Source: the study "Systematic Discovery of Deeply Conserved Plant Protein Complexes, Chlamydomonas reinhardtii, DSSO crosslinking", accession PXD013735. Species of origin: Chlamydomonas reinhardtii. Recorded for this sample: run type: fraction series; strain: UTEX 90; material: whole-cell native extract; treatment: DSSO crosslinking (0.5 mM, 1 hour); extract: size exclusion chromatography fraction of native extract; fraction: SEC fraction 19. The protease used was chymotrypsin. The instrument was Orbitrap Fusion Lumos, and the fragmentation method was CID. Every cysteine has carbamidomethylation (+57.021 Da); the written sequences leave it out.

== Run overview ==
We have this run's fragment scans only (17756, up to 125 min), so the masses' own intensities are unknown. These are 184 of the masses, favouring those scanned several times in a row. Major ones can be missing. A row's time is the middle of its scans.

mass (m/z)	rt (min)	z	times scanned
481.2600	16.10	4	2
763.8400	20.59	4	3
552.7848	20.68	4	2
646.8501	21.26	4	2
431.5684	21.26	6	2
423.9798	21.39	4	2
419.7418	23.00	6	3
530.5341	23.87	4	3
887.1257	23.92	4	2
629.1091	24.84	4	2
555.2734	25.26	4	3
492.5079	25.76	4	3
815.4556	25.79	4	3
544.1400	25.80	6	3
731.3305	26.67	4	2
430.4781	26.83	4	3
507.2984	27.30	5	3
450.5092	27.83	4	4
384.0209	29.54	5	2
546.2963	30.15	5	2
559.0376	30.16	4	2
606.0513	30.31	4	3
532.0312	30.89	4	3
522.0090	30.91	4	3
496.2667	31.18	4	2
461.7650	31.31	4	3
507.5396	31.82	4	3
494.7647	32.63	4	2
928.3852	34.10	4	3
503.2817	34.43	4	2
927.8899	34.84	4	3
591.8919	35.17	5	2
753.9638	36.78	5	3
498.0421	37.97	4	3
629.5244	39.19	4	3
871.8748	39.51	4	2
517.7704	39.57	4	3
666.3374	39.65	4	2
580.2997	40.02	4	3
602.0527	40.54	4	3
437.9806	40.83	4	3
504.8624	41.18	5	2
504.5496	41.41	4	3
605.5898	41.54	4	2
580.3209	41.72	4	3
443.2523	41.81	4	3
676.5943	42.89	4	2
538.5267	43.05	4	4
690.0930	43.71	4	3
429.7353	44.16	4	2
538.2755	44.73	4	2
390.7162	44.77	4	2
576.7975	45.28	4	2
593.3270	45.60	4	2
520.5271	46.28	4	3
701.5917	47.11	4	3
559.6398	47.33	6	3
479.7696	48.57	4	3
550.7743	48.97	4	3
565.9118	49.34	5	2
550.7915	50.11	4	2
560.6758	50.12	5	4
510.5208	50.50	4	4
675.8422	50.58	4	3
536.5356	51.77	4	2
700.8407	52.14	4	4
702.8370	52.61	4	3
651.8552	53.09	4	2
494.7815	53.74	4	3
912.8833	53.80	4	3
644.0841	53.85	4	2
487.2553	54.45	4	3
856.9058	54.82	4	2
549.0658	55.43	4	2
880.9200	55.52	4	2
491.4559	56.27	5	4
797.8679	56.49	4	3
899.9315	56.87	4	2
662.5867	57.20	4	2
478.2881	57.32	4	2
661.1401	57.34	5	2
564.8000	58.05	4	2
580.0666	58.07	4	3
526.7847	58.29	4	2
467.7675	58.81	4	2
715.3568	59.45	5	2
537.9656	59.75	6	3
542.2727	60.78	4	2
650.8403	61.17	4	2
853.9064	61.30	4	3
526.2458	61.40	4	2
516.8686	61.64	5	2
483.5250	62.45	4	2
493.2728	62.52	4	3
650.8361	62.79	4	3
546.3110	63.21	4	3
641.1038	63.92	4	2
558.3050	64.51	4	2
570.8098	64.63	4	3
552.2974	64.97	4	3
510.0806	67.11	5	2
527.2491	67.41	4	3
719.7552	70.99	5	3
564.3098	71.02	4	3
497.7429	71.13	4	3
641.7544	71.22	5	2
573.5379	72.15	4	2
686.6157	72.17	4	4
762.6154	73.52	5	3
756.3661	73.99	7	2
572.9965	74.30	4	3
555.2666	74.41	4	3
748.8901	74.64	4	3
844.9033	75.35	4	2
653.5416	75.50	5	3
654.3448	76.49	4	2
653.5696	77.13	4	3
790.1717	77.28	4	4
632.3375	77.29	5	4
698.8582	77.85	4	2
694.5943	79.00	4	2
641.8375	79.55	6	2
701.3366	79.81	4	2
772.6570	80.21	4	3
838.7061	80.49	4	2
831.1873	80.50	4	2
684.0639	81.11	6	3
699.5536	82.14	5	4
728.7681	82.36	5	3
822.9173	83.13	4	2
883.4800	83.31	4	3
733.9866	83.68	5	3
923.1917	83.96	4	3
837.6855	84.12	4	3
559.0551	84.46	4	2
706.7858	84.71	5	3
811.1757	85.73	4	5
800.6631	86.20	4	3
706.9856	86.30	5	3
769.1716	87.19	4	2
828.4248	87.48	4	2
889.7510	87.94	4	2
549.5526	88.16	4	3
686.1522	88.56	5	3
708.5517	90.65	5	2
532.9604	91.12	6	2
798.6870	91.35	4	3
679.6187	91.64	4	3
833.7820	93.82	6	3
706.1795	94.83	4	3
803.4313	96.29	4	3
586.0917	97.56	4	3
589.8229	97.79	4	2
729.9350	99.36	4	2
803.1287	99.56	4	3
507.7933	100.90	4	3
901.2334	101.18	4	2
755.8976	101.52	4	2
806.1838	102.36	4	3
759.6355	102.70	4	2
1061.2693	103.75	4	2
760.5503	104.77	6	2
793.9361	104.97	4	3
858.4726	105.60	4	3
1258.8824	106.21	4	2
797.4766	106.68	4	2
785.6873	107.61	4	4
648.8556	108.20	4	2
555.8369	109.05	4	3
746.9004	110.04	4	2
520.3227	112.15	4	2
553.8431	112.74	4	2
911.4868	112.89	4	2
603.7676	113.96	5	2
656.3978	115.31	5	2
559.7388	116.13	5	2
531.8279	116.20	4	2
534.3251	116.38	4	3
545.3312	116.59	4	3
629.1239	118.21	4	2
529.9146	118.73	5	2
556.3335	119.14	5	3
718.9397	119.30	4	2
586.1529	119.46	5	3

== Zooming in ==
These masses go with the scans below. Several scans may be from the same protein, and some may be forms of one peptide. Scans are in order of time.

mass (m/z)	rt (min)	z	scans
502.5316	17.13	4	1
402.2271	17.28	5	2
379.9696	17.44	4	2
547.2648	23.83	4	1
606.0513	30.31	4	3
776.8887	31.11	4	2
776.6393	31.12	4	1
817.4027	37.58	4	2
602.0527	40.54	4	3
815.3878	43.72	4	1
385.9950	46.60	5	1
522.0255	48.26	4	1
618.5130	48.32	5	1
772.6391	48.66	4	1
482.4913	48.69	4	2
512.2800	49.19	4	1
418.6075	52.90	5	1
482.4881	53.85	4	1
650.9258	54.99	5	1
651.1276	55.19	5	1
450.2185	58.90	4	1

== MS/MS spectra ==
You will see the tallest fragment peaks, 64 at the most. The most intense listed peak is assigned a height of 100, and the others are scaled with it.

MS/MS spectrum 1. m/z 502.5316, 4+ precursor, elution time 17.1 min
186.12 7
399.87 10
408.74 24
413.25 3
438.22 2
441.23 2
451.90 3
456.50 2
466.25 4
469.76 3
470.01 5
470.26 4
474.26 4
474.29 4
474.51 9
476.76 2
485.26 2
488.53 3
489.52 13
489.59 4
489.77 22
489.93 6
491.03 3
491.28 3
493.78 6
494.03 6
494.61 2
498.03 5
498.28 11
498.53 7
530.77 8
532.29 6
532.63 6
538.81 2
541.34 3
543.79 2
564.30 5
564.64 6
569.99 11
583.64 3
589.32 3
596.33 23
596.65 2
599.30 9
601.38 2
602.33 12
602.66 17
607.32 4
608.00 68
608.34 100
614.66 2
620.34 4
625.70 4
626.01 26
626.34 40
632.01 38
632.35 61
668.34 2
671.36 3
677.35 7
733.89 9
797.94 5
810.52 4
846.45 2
Assignment: GKNLKLGVHEDSQNRAKL (prob. 0.99)
Ions assigned:
y5: 601.38
y7^2: 408.74
y8^2: 466.25
y9^2: 530.77
y10^2: 599.30
y10^3: 399.87
y12^2: 677.35
y12^3: 451.90
y13^2: 733.89
y13^3: 489.59
y14^2: 797.94
y14^3: 532.29
y15^3: 569.99
y16^3: 608.00
b2: 186.12
b4: 413.25
b5: 541.34
b8: 810.52
b9^2: 474.29
b10^2: 538.81
b11^2: 596.33
b17^3: 626.01
y12-H2O^2: 668.34
precursor-H2O^4: 498.03
precursor-NH3^4: 498.28
y13^3 iso1: 489.93
precursor-NH3^4 iso1: 498.53
y14^3 iso1: 532.63
y16^3 iso1: 608.34
b17^3 iso1: 626.34

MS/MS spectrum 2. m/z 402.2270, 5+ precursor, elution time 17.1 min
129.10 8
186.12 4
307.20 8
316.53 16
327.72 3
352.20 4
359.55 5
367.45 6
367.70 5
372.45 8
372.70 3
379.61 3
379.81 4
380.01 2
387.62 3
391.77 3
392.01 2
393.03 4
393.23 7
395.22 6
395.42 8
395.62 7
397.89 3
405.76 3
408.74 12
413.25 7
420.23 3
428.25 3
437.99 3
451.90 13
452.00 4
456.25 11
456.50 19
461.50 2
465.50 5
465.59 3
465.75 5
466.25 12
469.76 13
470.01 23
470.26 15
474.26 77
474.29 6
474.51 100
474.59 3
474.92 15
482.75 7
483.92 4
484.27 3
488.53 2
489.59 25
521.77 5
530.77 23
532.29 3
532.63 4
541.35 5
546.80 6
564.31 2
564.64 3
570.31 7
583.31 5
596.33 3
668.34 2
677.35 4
The same neutral mass as scan 1, in a different charge state and at about the same time. Shared peaks include scan 1's b11^2, y7^2, y8^2, y9^2, y12^2, y12^3, y13^3 and y14^3.
Assignment: GKNLKLGVHEDSQNRAKL (prob. 0.99)
Ions assigned:
y7^2: 408.74
y8^2: 466.25
y9^2: 530.77
y12^2: 677.35
y12^3: 451.90
y13^3: 489.59
y14^3: 532.29
b2: 186.12
b4: 413.25
b5: 541.35
b6^2: 327.72
b8^2: 405.76
b9^2: 474.29
b9^3: 316.53
b10^3: 359.55
b11^2: 596.33
b11^3: 397.89
b16^3: 583.31
y9-H2O^2: 521.77
y12-H2O^2: 668.34
y14^3 iso1: 532.63

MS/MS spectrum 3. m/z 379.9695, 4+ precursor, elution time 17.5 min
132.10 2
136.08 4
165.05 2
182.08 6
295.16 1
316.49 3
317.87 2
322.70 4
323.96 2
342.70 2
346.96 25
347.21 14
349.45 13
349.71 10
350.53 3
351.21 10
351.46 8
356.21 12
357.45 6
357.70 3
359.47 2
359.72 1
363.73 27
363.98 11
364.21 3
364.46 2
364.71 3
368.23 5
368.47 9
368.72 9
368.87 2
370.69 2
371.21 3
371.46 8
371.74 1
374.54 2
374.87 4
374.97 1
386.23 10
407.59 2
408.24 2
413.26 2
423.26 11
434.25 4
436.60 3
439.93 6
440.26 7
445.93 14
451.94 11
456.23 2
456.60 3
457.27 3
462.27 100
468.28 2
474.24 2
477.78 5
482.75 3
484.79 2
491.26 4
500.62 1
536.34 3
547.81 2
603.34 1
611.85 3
Assignment: DQRKKPNNIKLY (prob. 0.90)
Ions assigned:
y1: 182.08
y2: 295.16
y3: 423.26
y4: 536.34
y11^4: 351.21
b8^2: 491.26
b9^2: 547.81
b10^2: 611.85
b10^3: 408.24
b11^3: 445.93
b8-NH3^2: 482.75
b10-NH3^2: 603.34
imm(Y): 136.08
y11^4 iso1: 351.46

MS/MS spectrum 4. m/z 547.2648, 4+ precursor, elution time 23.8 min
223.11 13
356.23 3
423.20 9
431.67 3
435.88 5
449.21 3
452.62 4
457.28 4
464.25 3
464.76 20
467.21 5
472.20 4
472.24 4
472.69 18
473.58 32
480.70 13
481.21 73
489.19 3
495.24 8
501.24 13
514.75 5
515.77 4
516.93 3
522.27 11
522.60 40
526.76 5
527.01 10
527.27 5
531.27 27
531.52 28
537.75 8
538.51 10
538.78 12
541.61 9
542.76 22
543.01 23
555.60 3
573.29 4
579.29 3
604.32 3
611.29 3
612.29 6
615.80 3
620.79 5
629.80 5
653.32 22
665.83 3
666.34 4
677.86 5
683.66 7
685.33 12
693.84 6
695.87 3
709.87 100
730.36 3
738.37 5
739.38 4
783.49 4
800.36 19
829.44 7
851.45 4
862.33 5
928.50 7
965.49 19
Assignment: HSTKSGEETTSLKDYVTRM(+15.99) (prob. 0.90)
Ions assigned:
y3: 423.20
y4: 522.27
y5: 685.33
y6: 800.36
y11^2: 665.83
y12^2: 730.36
y18^3: 683.66
b12^2: 629.80
b13^2: 693.84
b14^3: 501.24
b15^3: 555.60
b12-H2O^2: 620.79
precursor-CH4SO^4: 531.27
precursor-H2O^4: 542.76
precursor-NH3^4: 543.01
precursor-CH4SO^4 iso1: 531.52
y11^2 iso1: 666.34

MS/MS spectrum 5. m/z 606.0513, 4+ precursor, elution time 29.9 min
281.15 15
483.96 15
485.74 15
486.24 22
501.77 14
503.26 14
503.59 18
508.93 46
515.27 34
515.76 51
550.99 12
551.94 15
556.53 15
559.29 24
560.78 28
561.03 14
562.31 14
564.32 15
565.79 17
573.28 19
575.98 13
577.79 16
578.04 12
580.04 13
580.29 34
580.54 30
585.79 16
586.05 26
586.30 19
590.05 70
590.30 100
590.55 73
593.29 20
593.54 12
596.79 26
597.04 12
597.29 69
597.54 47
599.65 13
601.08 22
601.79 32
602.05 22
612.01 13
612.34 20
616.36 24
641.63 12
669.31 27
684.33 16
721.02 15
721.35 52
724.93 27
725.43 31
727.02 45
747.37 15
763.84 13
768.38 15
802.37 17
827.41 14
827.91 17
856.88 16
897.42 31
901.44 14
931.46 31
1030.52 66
Assignment: NKQKPIWM(+15.99)RNPDEVTKEEY (prob. 0.99)
Ions assigned:
y5: 669.31
y6: 768.38
y7: 897.42
y12^2: 763.84
y13^2: 856.88
y15^3: 641.63
y16^3: 684.33
y17^3: 727.02
b12^3: 508.93
b13^2: 827.41
b13^3: 551.94
b18^3: 747.37
precursor-CH4SO^4: 590.05
precursor-NH3^4: 601.79
precursor-CH4SO^4 iso1: 590.30
precursor-CH4SO^4 iso2: 590.55
precursor-NH3^4 iso1: 602.05
b13^2 iso1: 827.91

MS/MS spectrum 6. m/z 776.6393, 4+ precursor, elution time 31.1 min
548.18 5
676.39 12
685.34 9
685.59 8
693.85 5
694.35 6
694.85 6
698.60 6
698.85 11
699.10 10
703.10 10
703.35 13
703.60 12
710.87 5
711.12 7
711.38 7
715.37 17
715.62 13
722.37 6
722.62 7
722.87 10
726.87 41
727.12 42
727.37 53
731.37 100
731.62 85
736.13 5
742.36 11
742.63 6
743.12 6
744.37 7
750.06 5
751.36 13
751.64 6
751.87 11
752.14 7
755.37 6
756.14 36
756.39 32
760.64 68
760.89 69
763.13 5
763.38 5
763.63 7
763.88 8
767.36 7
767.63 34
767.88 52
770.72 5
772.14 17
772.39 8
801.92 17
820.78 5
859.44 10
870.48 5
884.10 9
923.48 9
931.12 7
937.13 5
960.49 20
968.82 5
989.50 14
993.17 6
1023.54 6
Assignment: HSTKSGEETTSLKDYVTRM(+15.99)KEGQKAIY (prob. 0.90)
Ions assigned:
y13^2: 801.92
y14^2: 859.44
y15^2: 923.48
y17^2: 1023.54
y19^3: 750.06
y23^3: 884.10
y25^3: 960.49
y26^3: 989.50
b13^2: 693.85
b14^2: 751.36
b25^3: 937.13
y12-H2O^2: 711.38
b13-NH3^2: 685.34
b14-H2O^2: 742.36
precursor-CH4SO^4: 760.64
precursor-H2O^4: 772.14
precursor-NH3^4: 772.39
b13^2 iso1: 694.35
b13^2 iso2: 694.85
precursor-CH4SO^4 iso1: 760.89

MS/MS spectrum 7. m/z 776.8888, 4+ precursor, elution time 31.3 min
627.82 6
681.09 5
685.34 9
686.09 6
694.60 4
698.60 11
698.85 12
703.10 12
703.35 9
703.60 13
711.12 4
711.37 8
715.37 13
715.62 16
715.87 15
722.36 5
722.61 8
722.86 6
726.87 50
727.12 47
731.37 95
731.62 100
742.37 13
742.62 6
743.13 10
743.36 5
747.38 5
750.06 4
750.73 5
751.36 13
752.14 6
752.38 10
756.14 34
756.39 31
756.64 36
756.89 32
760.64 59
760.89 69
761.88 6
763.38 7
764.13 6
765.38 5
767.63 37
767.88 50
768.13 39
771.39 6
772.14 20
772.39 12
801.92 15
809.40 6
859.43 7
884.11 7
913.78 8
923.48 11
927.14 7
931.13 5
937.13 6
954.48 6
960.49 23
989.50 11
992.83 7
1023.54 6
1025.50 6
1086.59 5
Assignment: HSTKSGEETTSLKDYVTRM(+15.99)KEGQKAIY selected as M+1 (prob. 0.90)
Ions assigned:
y13^2: 801.92
y14^2: 859.43
y15^2: 923.48
y17^2: 1023.54
y19^3: 750.06
y23^3: 884.11
y25^3: 960.49
y26^3: 989.50
y26^4: 742.37
b14^2: 751.36
b25^3: 937.13
y12-H2O^2: 711.37
precursor-CH4SO^4: 760.64
precursor-H2O^4: 772.14
precursor-NH3^4: 772.39
y26^4 iso1: 742.62
precursor-CH4SO^4 iso1: 760.89

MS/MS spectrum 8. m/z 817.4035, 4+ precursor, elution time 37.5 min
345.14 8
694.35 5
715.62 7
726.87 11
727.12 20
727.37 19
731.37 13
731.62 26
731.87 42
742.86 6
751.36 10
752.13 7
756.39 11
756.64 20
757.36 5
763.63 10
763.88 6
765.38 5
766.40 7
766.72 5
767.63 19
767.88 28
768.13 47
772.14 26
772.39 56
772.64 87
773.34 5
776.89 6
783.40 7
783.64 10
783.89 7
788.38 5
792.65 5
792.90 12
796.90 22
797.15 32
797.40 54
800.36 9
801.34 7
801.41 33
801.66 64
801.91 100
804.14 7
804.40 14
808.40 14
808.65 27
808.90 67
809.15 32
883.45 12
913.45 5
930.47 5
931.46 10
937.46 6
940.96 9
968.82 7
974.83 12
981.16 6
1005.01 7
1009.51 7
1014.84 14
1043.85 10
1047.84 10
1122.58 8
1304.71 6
Relative to scan 6, the neutral mass is about 163.06 Da heavier. The peaks in common include that scan's b14^2. Shifted by that mass, divided by the ion's charge: scan 6's y13^2 to 883.45 (y14^2 here), y14^2 to 940.96 (y15^2 here), y15^2 to 1005.01 (y16^2 here), y25^3 to 1014.84 (y26^3 here), y26^3 to 1043.85 (y27^3 here).
Assignment: HSTKSGEETTSLKDYVTRM(+15.99)KEGQKAIYY (prob. 0.90)
Ions assigned:
y2: 345.14
y14^2: 883.45
y15^2: 940.96
y16^2: 1005.01
y25^3: 981.16
y26^3: 1014.84
y27^3: 1043.85
b14^2: 751.36
b24^3: 913.45
b26^3: 974.83
precursor-CH4SO^4: 801.41
precursor-CH4SO^4 iso1: 801.66
precursor-CH4SO^4 iso2: 801.91

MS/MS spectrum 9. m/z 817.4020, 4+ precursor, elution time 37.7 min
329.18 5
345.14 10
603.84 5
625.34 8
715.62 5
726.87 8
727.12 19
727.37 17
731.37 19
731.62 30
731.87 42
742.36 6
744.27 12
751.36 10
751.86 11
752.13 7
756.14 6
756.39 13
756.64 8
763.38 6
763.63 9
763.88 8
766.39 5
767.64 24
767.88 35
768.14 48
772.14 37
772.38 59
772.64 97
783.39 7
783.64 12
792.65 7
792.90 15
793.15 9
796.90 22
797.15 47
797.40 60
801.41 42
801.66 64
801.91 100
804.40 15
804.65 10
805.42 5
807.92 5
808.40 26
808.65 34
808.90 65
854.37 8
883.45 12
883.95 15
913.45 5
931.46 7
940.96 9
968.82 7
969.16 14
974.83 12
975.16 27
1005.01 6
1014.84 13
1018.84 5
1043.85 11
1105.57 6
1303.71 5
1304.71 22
The same precursor as scan 8 and at about the same time. Recurring here: that scan's b24^3, b26^3, y2, y14^2, y15^2, y16^2, y26^3 and y27^3.
Assignment: HSTKSGEETTSLKDYVTRM(+15.99)KEGQKAIYY (prob. 0.90)
Ions assigned:
y2: 345.14
y5^2: 329.18
y13^2: 801.91
y14^2: 883.45
y15^2: 940.96
y16^2: 1005.01
y20^3: 804.40
y26^3: 1014.84
y27^3: 1043.85
b14^2: 751.36
b24^3: 913.45
b26^3: 974.83
y13-H2O^2: 792.90
b14-H2O^2: 742.36
precursor-CH4SO^4: 801.41
b14^2 iso1: 751.86
precursor-CH4SO^4 iso1: 801.66
y14^2 iso1: 883.95
b26^3 iso1: 975.16

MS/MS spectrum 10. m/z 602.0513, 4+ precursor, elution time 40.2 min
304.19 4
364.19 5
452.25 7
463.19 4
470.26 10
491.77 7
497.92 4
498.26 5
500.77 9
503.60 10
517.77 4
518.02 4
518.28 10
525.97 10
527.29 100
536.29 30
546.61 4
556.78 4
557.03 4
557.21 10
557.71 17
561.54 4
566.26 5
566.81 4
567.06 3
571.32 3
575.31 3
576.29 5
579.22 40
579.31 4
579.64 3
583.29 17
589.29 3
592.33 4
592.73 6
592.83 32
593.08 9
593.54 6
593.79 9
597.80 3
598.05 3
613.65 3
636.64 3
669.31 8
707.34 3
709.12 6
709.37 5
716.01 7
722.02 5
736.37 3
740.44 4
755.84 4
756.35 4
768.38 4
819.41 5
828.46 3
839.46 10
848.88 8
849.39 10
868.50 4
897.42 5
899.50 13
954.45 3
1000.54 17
Against scan 5, the neutral mass is about 16.00 Da lighter. Recurring here: scan 5's y5, y6 and y7. Shifted by that mass, divided by the ion's charge: that scan's b12^3 to 503.60, b13^2 to 819.41, b13^3 to 546.61, y12^2 to 755.84, y13^2 to 848.88.
Assignment: NKQKPIWMRNPDEVTKEEY (prob. 0.90)
Ions assigned:
y5: 669.31
y6: 768.38
y7: 897.42
y12^2: 755.84
y13^2: 848.88
y13^3: 566.26
b12^3: 503.60
b13^2: 819.41
b13^3: 546.61
b14^3: 579.64
precursor-NH3^4: 597.80
precursor-NH3^4 iso1: 598.05
y13^2 iso1: 849.39

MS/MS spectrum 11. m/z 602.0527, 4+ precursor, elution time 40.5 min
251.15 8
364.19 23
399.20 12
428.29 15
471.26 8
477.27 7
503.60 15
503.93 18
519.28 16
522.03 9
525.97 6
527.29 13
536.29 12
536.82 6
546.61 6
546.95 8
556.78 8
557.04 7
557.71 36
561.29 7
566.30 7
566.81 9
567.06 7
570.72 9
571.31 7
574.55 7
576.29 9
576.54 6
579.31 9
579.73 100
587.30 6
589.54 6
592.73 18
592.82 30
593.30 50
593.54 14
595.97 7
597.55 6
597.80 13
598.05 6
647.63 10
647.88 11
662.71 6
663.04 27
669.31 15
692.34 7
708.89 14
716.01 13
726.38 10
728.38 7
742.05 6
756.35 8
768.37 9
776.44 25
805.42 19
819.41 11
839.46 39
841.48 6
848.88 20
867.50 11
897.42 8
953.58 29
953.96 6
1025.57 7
The same precursor as scan 10 and at about the same time. The peaks in common include that scan's b12^3, b13^2, b13^3, y5, y6, y7 and y13^2.
Assignment: NKQKPIWMRNPDEVTKEEY (prob. 0.90)
Ions assigned:
y5: 669.31
y6: 768.37
y7: 897.42
y13^2: 848.88
y15^2: 953.96
b12^3: 503.60
b13^2: 819.41
b13^3: 546.61
b18^3: 742.05
precursor-H2O^4: 597.55
precursor-NH3^4: 597.80
b12^3 iso1: 503.93
b13^3 iso1: 546.95
precursor-NH3^4 iso1: 598.05

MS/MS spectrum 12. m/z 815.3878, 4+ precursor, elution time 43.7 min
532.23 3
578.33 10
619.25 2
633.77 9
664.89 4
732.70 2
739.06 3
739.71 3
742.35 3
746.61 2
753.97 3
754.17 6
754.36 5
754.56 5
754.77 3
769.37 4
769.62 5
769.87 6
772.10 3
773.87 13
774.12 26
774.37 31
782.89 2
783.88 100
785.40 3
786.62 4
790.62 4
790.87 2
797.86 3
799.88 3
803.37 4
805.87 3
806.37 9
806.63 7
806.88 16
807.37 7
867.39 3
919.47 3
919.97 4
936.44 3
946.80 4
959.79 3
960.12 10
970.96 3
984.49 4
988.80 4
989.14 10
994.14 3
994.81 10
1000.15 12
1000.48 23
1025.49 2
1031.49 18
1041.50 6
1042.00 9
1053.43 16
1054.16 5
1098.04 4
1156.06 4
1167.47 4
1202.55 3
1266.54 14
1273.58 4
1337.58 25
Assignment: VCCTKEGLDLDESEEEKKRKEELASQF selected as M+1 (prob. 0.90)
Ions assigned:
y15^2: 919.47
y17^2: 1041.50
y18^2: 1098.04
y24^3: 946.80
y25^3: 1000.15
b9^2: 532.23
b24^3: 959.79
b25^3: 988.80
b26^3: 1031.49
y15^2 iso1: 919.97
b24^3 iso1: 960.12
b25^3 iso1: 989.14
y25^3 iso1: 1000.48
y17^2 iso1: 1042.00

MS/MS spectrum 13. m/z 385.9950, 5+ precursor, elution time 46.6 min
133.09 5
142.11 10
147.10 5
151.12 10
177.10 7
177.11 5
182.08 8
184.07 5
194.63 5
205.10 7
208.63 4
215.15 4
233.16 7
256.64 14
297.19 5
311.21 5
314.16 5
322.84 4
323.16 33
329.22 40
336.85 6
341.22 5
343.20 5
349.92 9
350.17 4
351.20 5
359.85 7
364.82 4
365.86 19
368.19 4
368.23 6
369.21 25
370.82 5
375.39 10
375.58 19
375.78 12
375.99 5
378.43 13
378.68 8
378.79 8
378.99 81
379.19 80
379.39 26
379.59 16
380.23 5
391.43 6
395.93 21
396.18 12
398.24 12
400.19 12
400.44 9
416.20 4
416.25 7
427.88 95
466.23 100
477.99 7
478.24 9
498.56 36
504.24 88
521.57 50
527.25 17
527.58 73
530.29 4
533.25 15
Assignment: KSISNDWEDHLAVKHF (prob. 0.90)
Ions assigned:
y8^3: 322.84
y9^3: 365.86
y10^3: 427.88
y12^3: 504.24
y13^3: 533.25
b3: 329.22
b4: 416.25
b4^2: 208.63
b5: 530.29
b6^2: 323.16
b7^2: 416.20
b12^3: 466.23
b3-H2O: 311.21
b4-H2O: 398.24
b5-H2O^2: 256.64
b6-H2O^2: 314.16

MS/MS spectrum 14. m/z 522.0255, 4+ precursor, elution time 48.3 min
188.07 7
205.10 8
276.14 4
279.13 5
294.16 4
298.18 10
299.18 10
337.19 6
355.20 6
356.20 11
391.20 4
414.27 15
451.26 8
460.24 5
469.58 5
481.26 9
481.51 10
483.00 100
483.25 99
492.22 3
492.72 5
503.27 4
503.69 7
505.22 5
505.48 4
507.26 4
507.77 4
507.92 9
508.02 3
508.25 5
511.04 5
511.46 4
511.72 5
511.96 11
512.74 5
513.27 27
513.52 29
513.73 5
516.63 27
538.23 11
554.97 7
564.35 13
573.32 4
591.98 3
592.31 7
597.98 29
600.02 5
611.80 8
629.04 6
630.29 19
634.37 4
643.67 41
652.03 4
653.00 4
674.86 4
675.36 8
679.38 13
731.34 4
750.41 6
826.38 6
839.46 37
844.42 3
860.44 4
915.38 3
Assignment: GVHEDSQNRAKLADLLRY (prob. 0.99)
Ions assigned:
y3: 451.26
y4: 564.35
y5: 679.38
y6: 750.41
y13^3: 516.63
y14^3: 554.97
y15^3: 597.98
y16^3: 643.67
y16^4: 483.00
y17^4: 507.77
b3: 294.16
b5: 538.23
b11^2: 611.80
b13^3: 469.58
b14^3: 507.92
b3-H2O: 276.14
y16^4 iso1: 483.25
y17^4 iso1: 508.02

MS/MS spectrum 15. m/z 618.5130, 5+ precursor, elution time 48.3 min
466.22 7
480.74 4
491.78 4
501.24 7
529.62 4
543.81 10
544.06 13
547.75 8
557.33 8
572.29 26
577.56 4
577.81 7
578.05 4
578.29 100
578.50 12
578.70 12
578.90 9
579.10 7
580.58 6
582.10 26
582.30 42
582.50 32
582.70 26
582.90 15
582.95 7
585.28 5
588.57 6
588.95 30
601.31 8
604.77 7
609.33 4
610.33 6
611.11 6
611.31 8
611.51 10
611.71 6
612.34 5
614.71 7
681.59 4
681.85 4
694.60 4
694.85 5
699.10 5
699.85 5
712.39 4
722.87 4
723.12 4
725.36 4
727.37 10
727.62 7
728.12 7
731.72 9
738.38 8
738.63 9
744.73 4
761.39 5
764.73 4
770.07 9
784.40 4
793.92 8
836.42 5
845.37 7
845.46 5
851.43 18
Assignment: HSTKSGEETTSLKDYVTRMKEGQKAIY selected as M+1 (prob. 0.60)
Ions assigned:
y12^2: 712.39
y13^2: 793.92
y13^3: 529.62
y14^2: 851.43
y19^3: 744.73
b14^3: 501.24
precursor-H2O^5: 614.71

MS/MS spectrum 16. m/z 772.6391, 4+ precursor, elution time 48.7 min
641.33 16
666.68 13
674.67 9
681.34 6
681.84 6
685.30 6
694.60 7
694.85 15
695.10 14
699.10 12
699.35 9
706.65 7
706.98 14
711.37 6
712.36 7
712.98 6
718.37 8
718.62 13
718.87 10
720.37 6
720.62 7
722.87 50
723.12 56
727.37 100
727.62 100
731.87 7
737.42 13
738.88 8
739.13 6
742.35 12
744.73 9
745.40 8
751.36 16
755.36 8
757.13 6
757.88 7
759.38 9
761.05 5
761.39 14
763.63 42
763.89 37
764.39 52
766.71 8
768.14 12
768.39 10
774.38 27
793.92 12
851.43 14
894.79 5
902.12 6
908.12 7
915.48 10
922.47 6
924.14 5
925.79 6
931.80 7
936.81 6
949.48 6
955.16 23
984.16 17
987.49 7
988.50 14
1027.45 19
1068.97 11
Against scan 6, this peptide measures about 16.00 Da lighter. The peaks in common include that scan's b14^2. Moved by the same mass, divided by the ion's charge: that scan's b25^3 to 931.80, y13^2 to 793.92, y14^2 to 851.43, y15^2 to 915.48, y19^3 to 744.73.
Assignment: HSTKSGEETTSLKDYVTRMKEGQKAIY (prob. 0.90)
Ions assigned:
y13^2: 793.92
y14^2: 851.43
y15^2: 915.48
y19^3: 744.73
y25^3: 955.16
y26^3: 984.16
b14^2: 751.36
b24^3: 908.12
b25^3: 931.80
b14-H2O^2: 742.35
precursor-H2O^4: 768.14
precursor-NH3^4: 768.39

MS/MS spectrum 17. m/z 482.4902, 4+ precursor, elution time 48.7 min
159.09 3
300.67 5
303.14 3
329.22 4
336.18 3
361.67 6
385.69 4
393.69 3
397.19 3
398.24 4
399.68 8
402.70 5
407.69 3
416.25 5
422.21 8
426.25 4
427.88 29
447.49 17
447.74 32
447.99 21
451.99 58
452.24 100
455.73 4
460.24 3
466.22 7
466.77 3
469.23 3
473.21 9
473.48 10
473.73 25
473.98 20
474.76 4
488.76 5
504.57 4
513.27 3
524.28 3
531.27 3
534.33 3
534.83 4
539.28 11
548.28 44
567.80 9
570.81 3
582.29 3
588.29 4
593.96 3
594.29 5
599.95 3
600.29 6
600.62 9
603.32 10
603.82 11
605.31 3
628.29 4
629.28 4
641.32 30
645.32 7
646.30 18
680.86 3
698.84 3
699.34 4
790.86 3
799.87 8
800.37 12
Relative to scan 13, this peptide measures about 0.99 Da heavier. Shared peaks include that scan's b3, b4 and y10^3. Shifted by that mass, divided by the ion's charge: that scan's b5 to 531.27, y12^3 to 504.57.
Assignment: KSISN(+0.98)DWEDHLAVKHF (prob. 0.99)
Ions assigned:
y2: 303.14
y7^2: 426.25
y9^2: 548.28
y10^2: 641.32
y10^3: 427.88
y11^2: 698.84
y11^3: 466.22
y12^3: 504.57
y13^2: 799.87
y15^3: 600.29
b3: 329.22
b4: 416.25
b5: 531.27
b6: 646.30
y8-H2O^2: 474.76
y9-H2O^2: 539.28
y13-H2O^2: 790.86
b4-H2O: 398.24
b5-H2O: 513.27
b6-H2O: 628.29
b6-NH3: 629.28
b7-H2O^2: 407.69
imm(W): 159.09
y15^3 iso1: 600.62
y11^2 iso1: 699.34
y13^2 iso1: 800.37

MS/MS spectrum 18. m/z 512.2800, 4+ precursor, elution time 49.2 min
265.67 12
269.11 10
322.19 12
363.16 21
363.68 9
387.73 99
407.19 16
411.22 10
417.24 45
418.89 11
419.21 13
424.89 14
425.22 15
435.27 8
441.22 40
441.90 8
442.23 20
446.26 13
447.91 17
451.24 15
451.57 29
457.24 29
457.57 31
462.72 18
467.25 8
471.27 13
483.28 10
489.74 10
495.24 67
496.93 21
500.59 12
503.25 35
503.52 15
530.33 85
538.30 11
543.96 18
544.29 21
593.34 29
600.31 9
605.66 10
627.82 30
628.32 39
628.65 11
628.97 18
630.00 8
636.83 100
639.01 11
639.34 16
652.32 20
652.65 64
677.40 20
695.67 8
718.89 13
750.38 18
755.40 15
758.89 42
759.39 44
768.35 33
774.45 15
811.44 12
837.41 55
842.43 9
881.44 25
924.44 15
Assignment: ITGESRKAVENSPFLERL (prob. 0.90)
Ions assigned:
y3: 417.24
y4: 530.33
y4^2: 265.67
y5: 677.40
y6: 774.45
y6^2: 387.73
b12^2: 636.83
b12^3: 424.89
b13^3: 457.24
b14^2: 758.89
b15^3: 543.96
b17^3: 639.01
b7-NH3: 755.40
b12-H2O^2: 627.82
b14-NH3^2: 750.38
b12^3 iso1: 425.22
b13^3 iso1: 457.57
b15^3 iso1: 544.29
b12-H2O^2 iso1: 628.32
b17^3 iso1: 639.34
b14^2 iso1: 759.39

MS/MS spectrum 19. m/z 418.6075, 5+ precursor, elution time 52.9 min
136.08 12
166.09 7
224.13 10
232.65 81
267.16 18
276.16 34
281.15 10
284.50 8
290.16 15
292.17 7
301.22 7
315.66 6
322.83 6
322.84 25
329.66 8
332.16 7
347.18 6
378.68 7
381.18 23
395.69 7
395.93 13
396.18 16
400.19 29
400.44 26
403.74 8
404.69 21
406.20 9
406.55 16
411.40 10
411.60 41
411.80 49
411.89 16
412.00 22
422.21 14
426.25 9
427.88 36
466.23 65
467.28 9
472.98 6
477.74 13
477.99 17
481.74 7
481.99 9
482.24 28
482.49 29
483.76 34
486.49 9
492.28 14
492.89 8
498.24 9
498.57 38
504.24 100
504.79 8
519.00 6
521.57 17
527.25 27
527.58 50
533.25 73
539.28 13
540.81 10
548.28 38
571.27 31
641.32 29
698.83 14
Compared with scan 13, the neutral mass is about 163.06 Da heavier. Shared peaks include that scan's y8^3, y10^3, y12^3 and y13^3. Shifted by that mass, divided by the ion's charge: that scan's b3 to 492.28 (b4 here), b4^2 to 290.16 (b5^2 here), b6^2 to 404.69 (b7^2 here).
Assignment: YKSISNDWEDHLAVKHF (prob. 0.99)
Ions assigned:
y1: 166.09
y7^2: 426.25
y7^3: 284.50
y8^2: 483.76
y8^3: 322.84
y9^2: 548.28
y10^2: 641.32
y10^3: 427.88
y11^2: 698.83
y11^3: 466.23
y12^3: 504.24
y13^3: 533.25
b2: 292.17
b4: 492.28
b5^2: 290.16
b6^2: 347.18
b7^2: 404.69
y9-H2O^2: 539.28
b5-H2O^2: 281.15
b7-H2O^2: 395.69
b7-NH3^2: 396.18
imm(Y): 136.08

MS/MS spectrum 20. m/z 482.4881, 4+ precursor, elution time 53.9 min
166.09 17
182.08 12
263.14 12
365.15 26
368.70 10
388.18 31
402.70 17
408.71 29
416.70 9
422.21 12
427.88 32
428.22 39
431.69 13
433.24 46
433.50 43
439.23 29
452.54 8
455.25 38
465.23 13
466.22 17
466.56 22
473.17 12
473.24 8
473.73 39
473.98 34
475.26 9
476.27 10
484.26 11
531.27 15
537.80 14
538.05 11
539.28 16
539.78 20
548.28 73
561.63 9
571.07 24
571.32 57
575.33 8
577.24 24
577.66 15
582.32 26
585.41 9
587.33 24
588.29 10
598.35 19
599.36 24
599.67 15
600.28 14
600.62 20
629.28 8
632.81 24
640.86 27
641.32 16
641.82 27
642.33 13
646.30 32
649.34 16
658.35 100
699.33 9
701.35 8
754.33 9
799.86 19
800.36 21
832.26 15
Same precursor as scan 17, but 5 min later. Shared peaks include that scan's b5, b6, y9^2, y10^2, y10^3, y11^3, y13^2 and y15^3.
Assignment: KSISN(+0.98)DWEDHLAVKHF (prob. 0.80)
Ions assigned:
y1: 166.09
y9^2: 548.28
y10^2: 641.32
y10^3: 427.88
y11^3: 466.22
y13^2: 799.86
y15^3: 600.28
b5: 531.27
b6: 646.30
b7^2: 416.70
y9-H2O^2: 539.28
y10-NH3^2: 632.81
b6-NH3: 629.28
y10^3 iso1: 428.22
y11^3 iso1: 466.56
y9-H2O^2 iso1: 539.78
y15^3 iso1: 600.62
y13^2 iso1: 800.36

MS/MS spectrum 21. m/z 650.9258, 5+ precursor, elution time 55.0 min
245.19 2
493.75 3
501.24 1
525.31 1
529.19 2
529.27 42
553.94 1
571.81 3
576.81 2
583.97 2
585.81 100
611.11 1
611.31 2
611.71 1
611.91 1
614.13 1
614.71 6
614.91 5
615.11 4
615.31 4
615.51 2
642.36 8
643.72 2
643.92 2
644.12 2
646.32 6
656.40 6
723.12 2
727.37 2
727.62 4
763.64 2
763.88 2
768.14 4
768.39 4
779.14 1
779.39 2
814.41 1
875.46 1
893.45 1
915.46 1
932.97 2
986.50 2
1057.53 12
Assignment: HSTKSGEETTSLKDYVTRMKEGQKAIYY (prob. 0.60)
Ions assigned:
y4: 529.27
y14^2: 875.46
y14^3: 583.97
b14^3: 501.24
b17^2: 932.97
y6-NH3: 768.39

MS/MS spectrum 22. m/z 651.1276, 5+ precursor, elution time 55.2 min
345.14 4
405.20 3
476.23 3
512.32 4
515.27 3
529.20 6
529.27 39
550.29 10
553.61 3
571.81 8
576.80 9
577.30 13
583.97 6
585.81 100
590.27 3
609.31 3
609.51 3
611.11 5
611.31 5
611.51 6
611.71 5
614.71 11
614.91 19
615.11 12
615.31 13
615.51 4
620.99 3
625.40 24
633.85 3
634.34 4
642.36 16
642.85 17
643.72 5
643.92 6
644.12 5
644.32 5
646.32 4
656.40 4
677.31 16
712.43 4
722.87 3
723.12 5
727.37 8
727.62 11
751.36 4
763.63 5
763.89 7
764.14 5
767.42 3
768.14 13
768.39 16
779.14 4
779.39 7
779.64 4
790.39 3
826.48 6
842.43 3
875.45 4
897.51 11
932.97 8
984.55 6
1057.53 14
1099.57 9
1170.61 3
Assignment: HSTKSGEETTSLKDYVTRMKEGQKAIYY selected as M+1 (prob. 0.60)
Ions assigned:
y2: 345.14
y4: 529.27
y7: 842.43
y9: 1099.57
y9^2: 550.29
y14^2: 875.45
y14^3: 583.97
b14^2: 751.36
y6-NH3: 768.39

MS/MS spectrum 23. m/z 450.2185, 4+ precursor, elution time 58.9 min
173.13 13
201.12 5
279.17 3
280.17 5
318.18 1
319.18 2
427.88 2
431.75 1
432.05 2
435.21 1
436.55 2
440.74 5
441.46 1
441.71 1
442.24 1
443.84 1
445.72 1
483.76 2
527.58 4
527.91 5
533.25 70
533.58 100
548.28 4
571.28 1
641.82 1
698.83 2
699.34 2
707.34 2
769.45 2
Compared with scan 13, the neutral mass is about 128.09 Da lighter. Shared peaks include that scan's y10^3 and y13^3. Moved by the same mass: scan 13's b3 to 201.12 (b2 here).
Assignment: SISNDWEDHLAVKHF (prob. 0.90)
Ions assigned:
y8^2: 483.76
y9^2: 548.28
y10^3: 427.88
y11^2: 698.83
y13^3: 533.25
b2: 201.12
a2: 173.13
precursor-H2O^4: 445.72
y13^3 iso1: 533.58
y11^2 iso1: 699.34

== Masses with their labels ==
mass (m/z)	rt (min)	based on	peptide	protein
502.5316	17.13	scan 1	GKNLKLGVHEDSQNRAKL	Histidine kinase/HSP90-like ATPase domain-containing protein (A8J1U1)
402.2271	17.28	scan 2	GKNLKLGVHEDSQNRAKL	Histidine kinase/HSP90-like ATPase domain-containing protein (A8J1U1)
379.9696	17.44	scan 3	DQRKKPNNIKLY	Histidine kinase/HSP90-like ATPase domain-containing protein (A8J1U1)
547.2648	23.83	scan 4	HSTKSGEETTSLKDYVTRM(+15.99)	Histidine kinase/HSP90-like ATPase domain-containing protein (A8J1U1)
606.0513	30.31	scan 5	NKQKPIWM(+15.99)RNPDEVTKEEY	Histidine kinase/HSP90-like ATPase domain-containing protein (A8J1U1)
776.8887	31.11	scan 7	HSTKSGEETTSLKDYVTRM(+15.99)KEGQKAIY selected as M+1	Histidine kinase/HSP90-like ATPase domain-containing protein (A8J1U1)
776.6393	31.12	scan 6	HSTKSGEETTSLKDYVTRM(+15.99)KEGQKAIY	Histidine kinase/HSP90-like ATPase domain-containing protein (A8J1U1)
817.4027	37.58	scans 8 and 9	HSTKSGEETTSLKDYVTRM(+15.99)KEGQKAIYY	Histidine kinase/HSP90-like ATPase domain-containing protein (A8J1U1)
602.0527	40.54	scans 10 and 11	NKQKPIWMRNPDEVTKEEY	Histidine kinase/HSP90-like ATPase domain-containing protein (A8J1U1)
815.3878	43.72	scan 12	VCCTKEGLDLDESEEEKKRKEELASQF selected as M+1	Histidine kinase/HSP90-like ATPase domain-containing protein (A8J1U1)
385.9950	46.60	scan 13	KSISNDWEDHLAVKHF	Histidine kinase/HSP90-like ATPase domain-containing protein (A8J1U1)
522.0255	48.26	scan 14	GVHEDSQNRAKLADLLRY	Histidine kinase/HSP90-like ATPase domain-containing protein (A8J1U1)
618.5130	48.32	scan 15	HSTKSGEETTSLKDYVTRMKEGQKAIY selected as M+1 (uncertain)	Histidine kinase/HSP90-like ATPase domain-containing protein (A8J1U1), if the peptide is right
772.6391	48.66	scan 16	HSTKSGEETTSLKDYVTRMKEGQKAIY	Histidine kinase/HSP90-like ATPase domain-containing protein (A8J1U1)
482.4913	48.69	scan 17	KSISN(+0.98)DWEDHLAVKHF	Histidine kinase/HSP90-like ATPase domain-containing protein (A8J1U1)
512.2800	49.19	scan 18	ITGESRKAVENSPFLERL	Histidine kinase/HSP90-like ATPase domain-containing protein (A8J1U1)
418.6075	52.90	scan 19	YKSISNDWEDHLAVKHF	Histidine kinase/HSP90-like ATPase domain-containing protein (A8J1U1)
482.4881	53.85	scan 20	KSISN(+0.98)DWEDHLAVKHF (uncertain)	Histidine kinase/HSP90-like ATPase domain-containing protein (A8J1U1), if the peptide is right
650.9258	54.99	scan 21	HSTKSGEETTSLKDYVTRMKEGQKAIYY (uncertain)	Histidine kinase/HSP90-like ATPase domain-containing protein (A8J1U1), if the peptide is right
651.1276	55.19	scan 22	HSTKSGEETTSLKDYVTRMKEGQKAIYY selected as M+1 (uncertain)	Histidine kinase/HSP90-like ATPase domain-containing protein (A8J1U1), if the peptide is right
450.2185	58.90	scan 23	SISNDWEDHLAVKHF	Histidine kinase/HSP90-like ATPase domain-containing protein (A8J1U1)

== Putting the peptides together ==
- Scans 1, 2, 3, 4, 5, 6, 7, 8, 9, 10, 11, 12, 13, 14, 16, 17, 18, 19 and 23: 12 peptides of Histidine kinase/HSP90-like ATPase domain-containing protein (CHLRE_09g386750v5, A8J1U1). These scans cover residues 264-282, 286-302, 326-337, 415-484 and 515-541 of its 705 residues. Scans 15, 20, 21 and 22 may belong here too.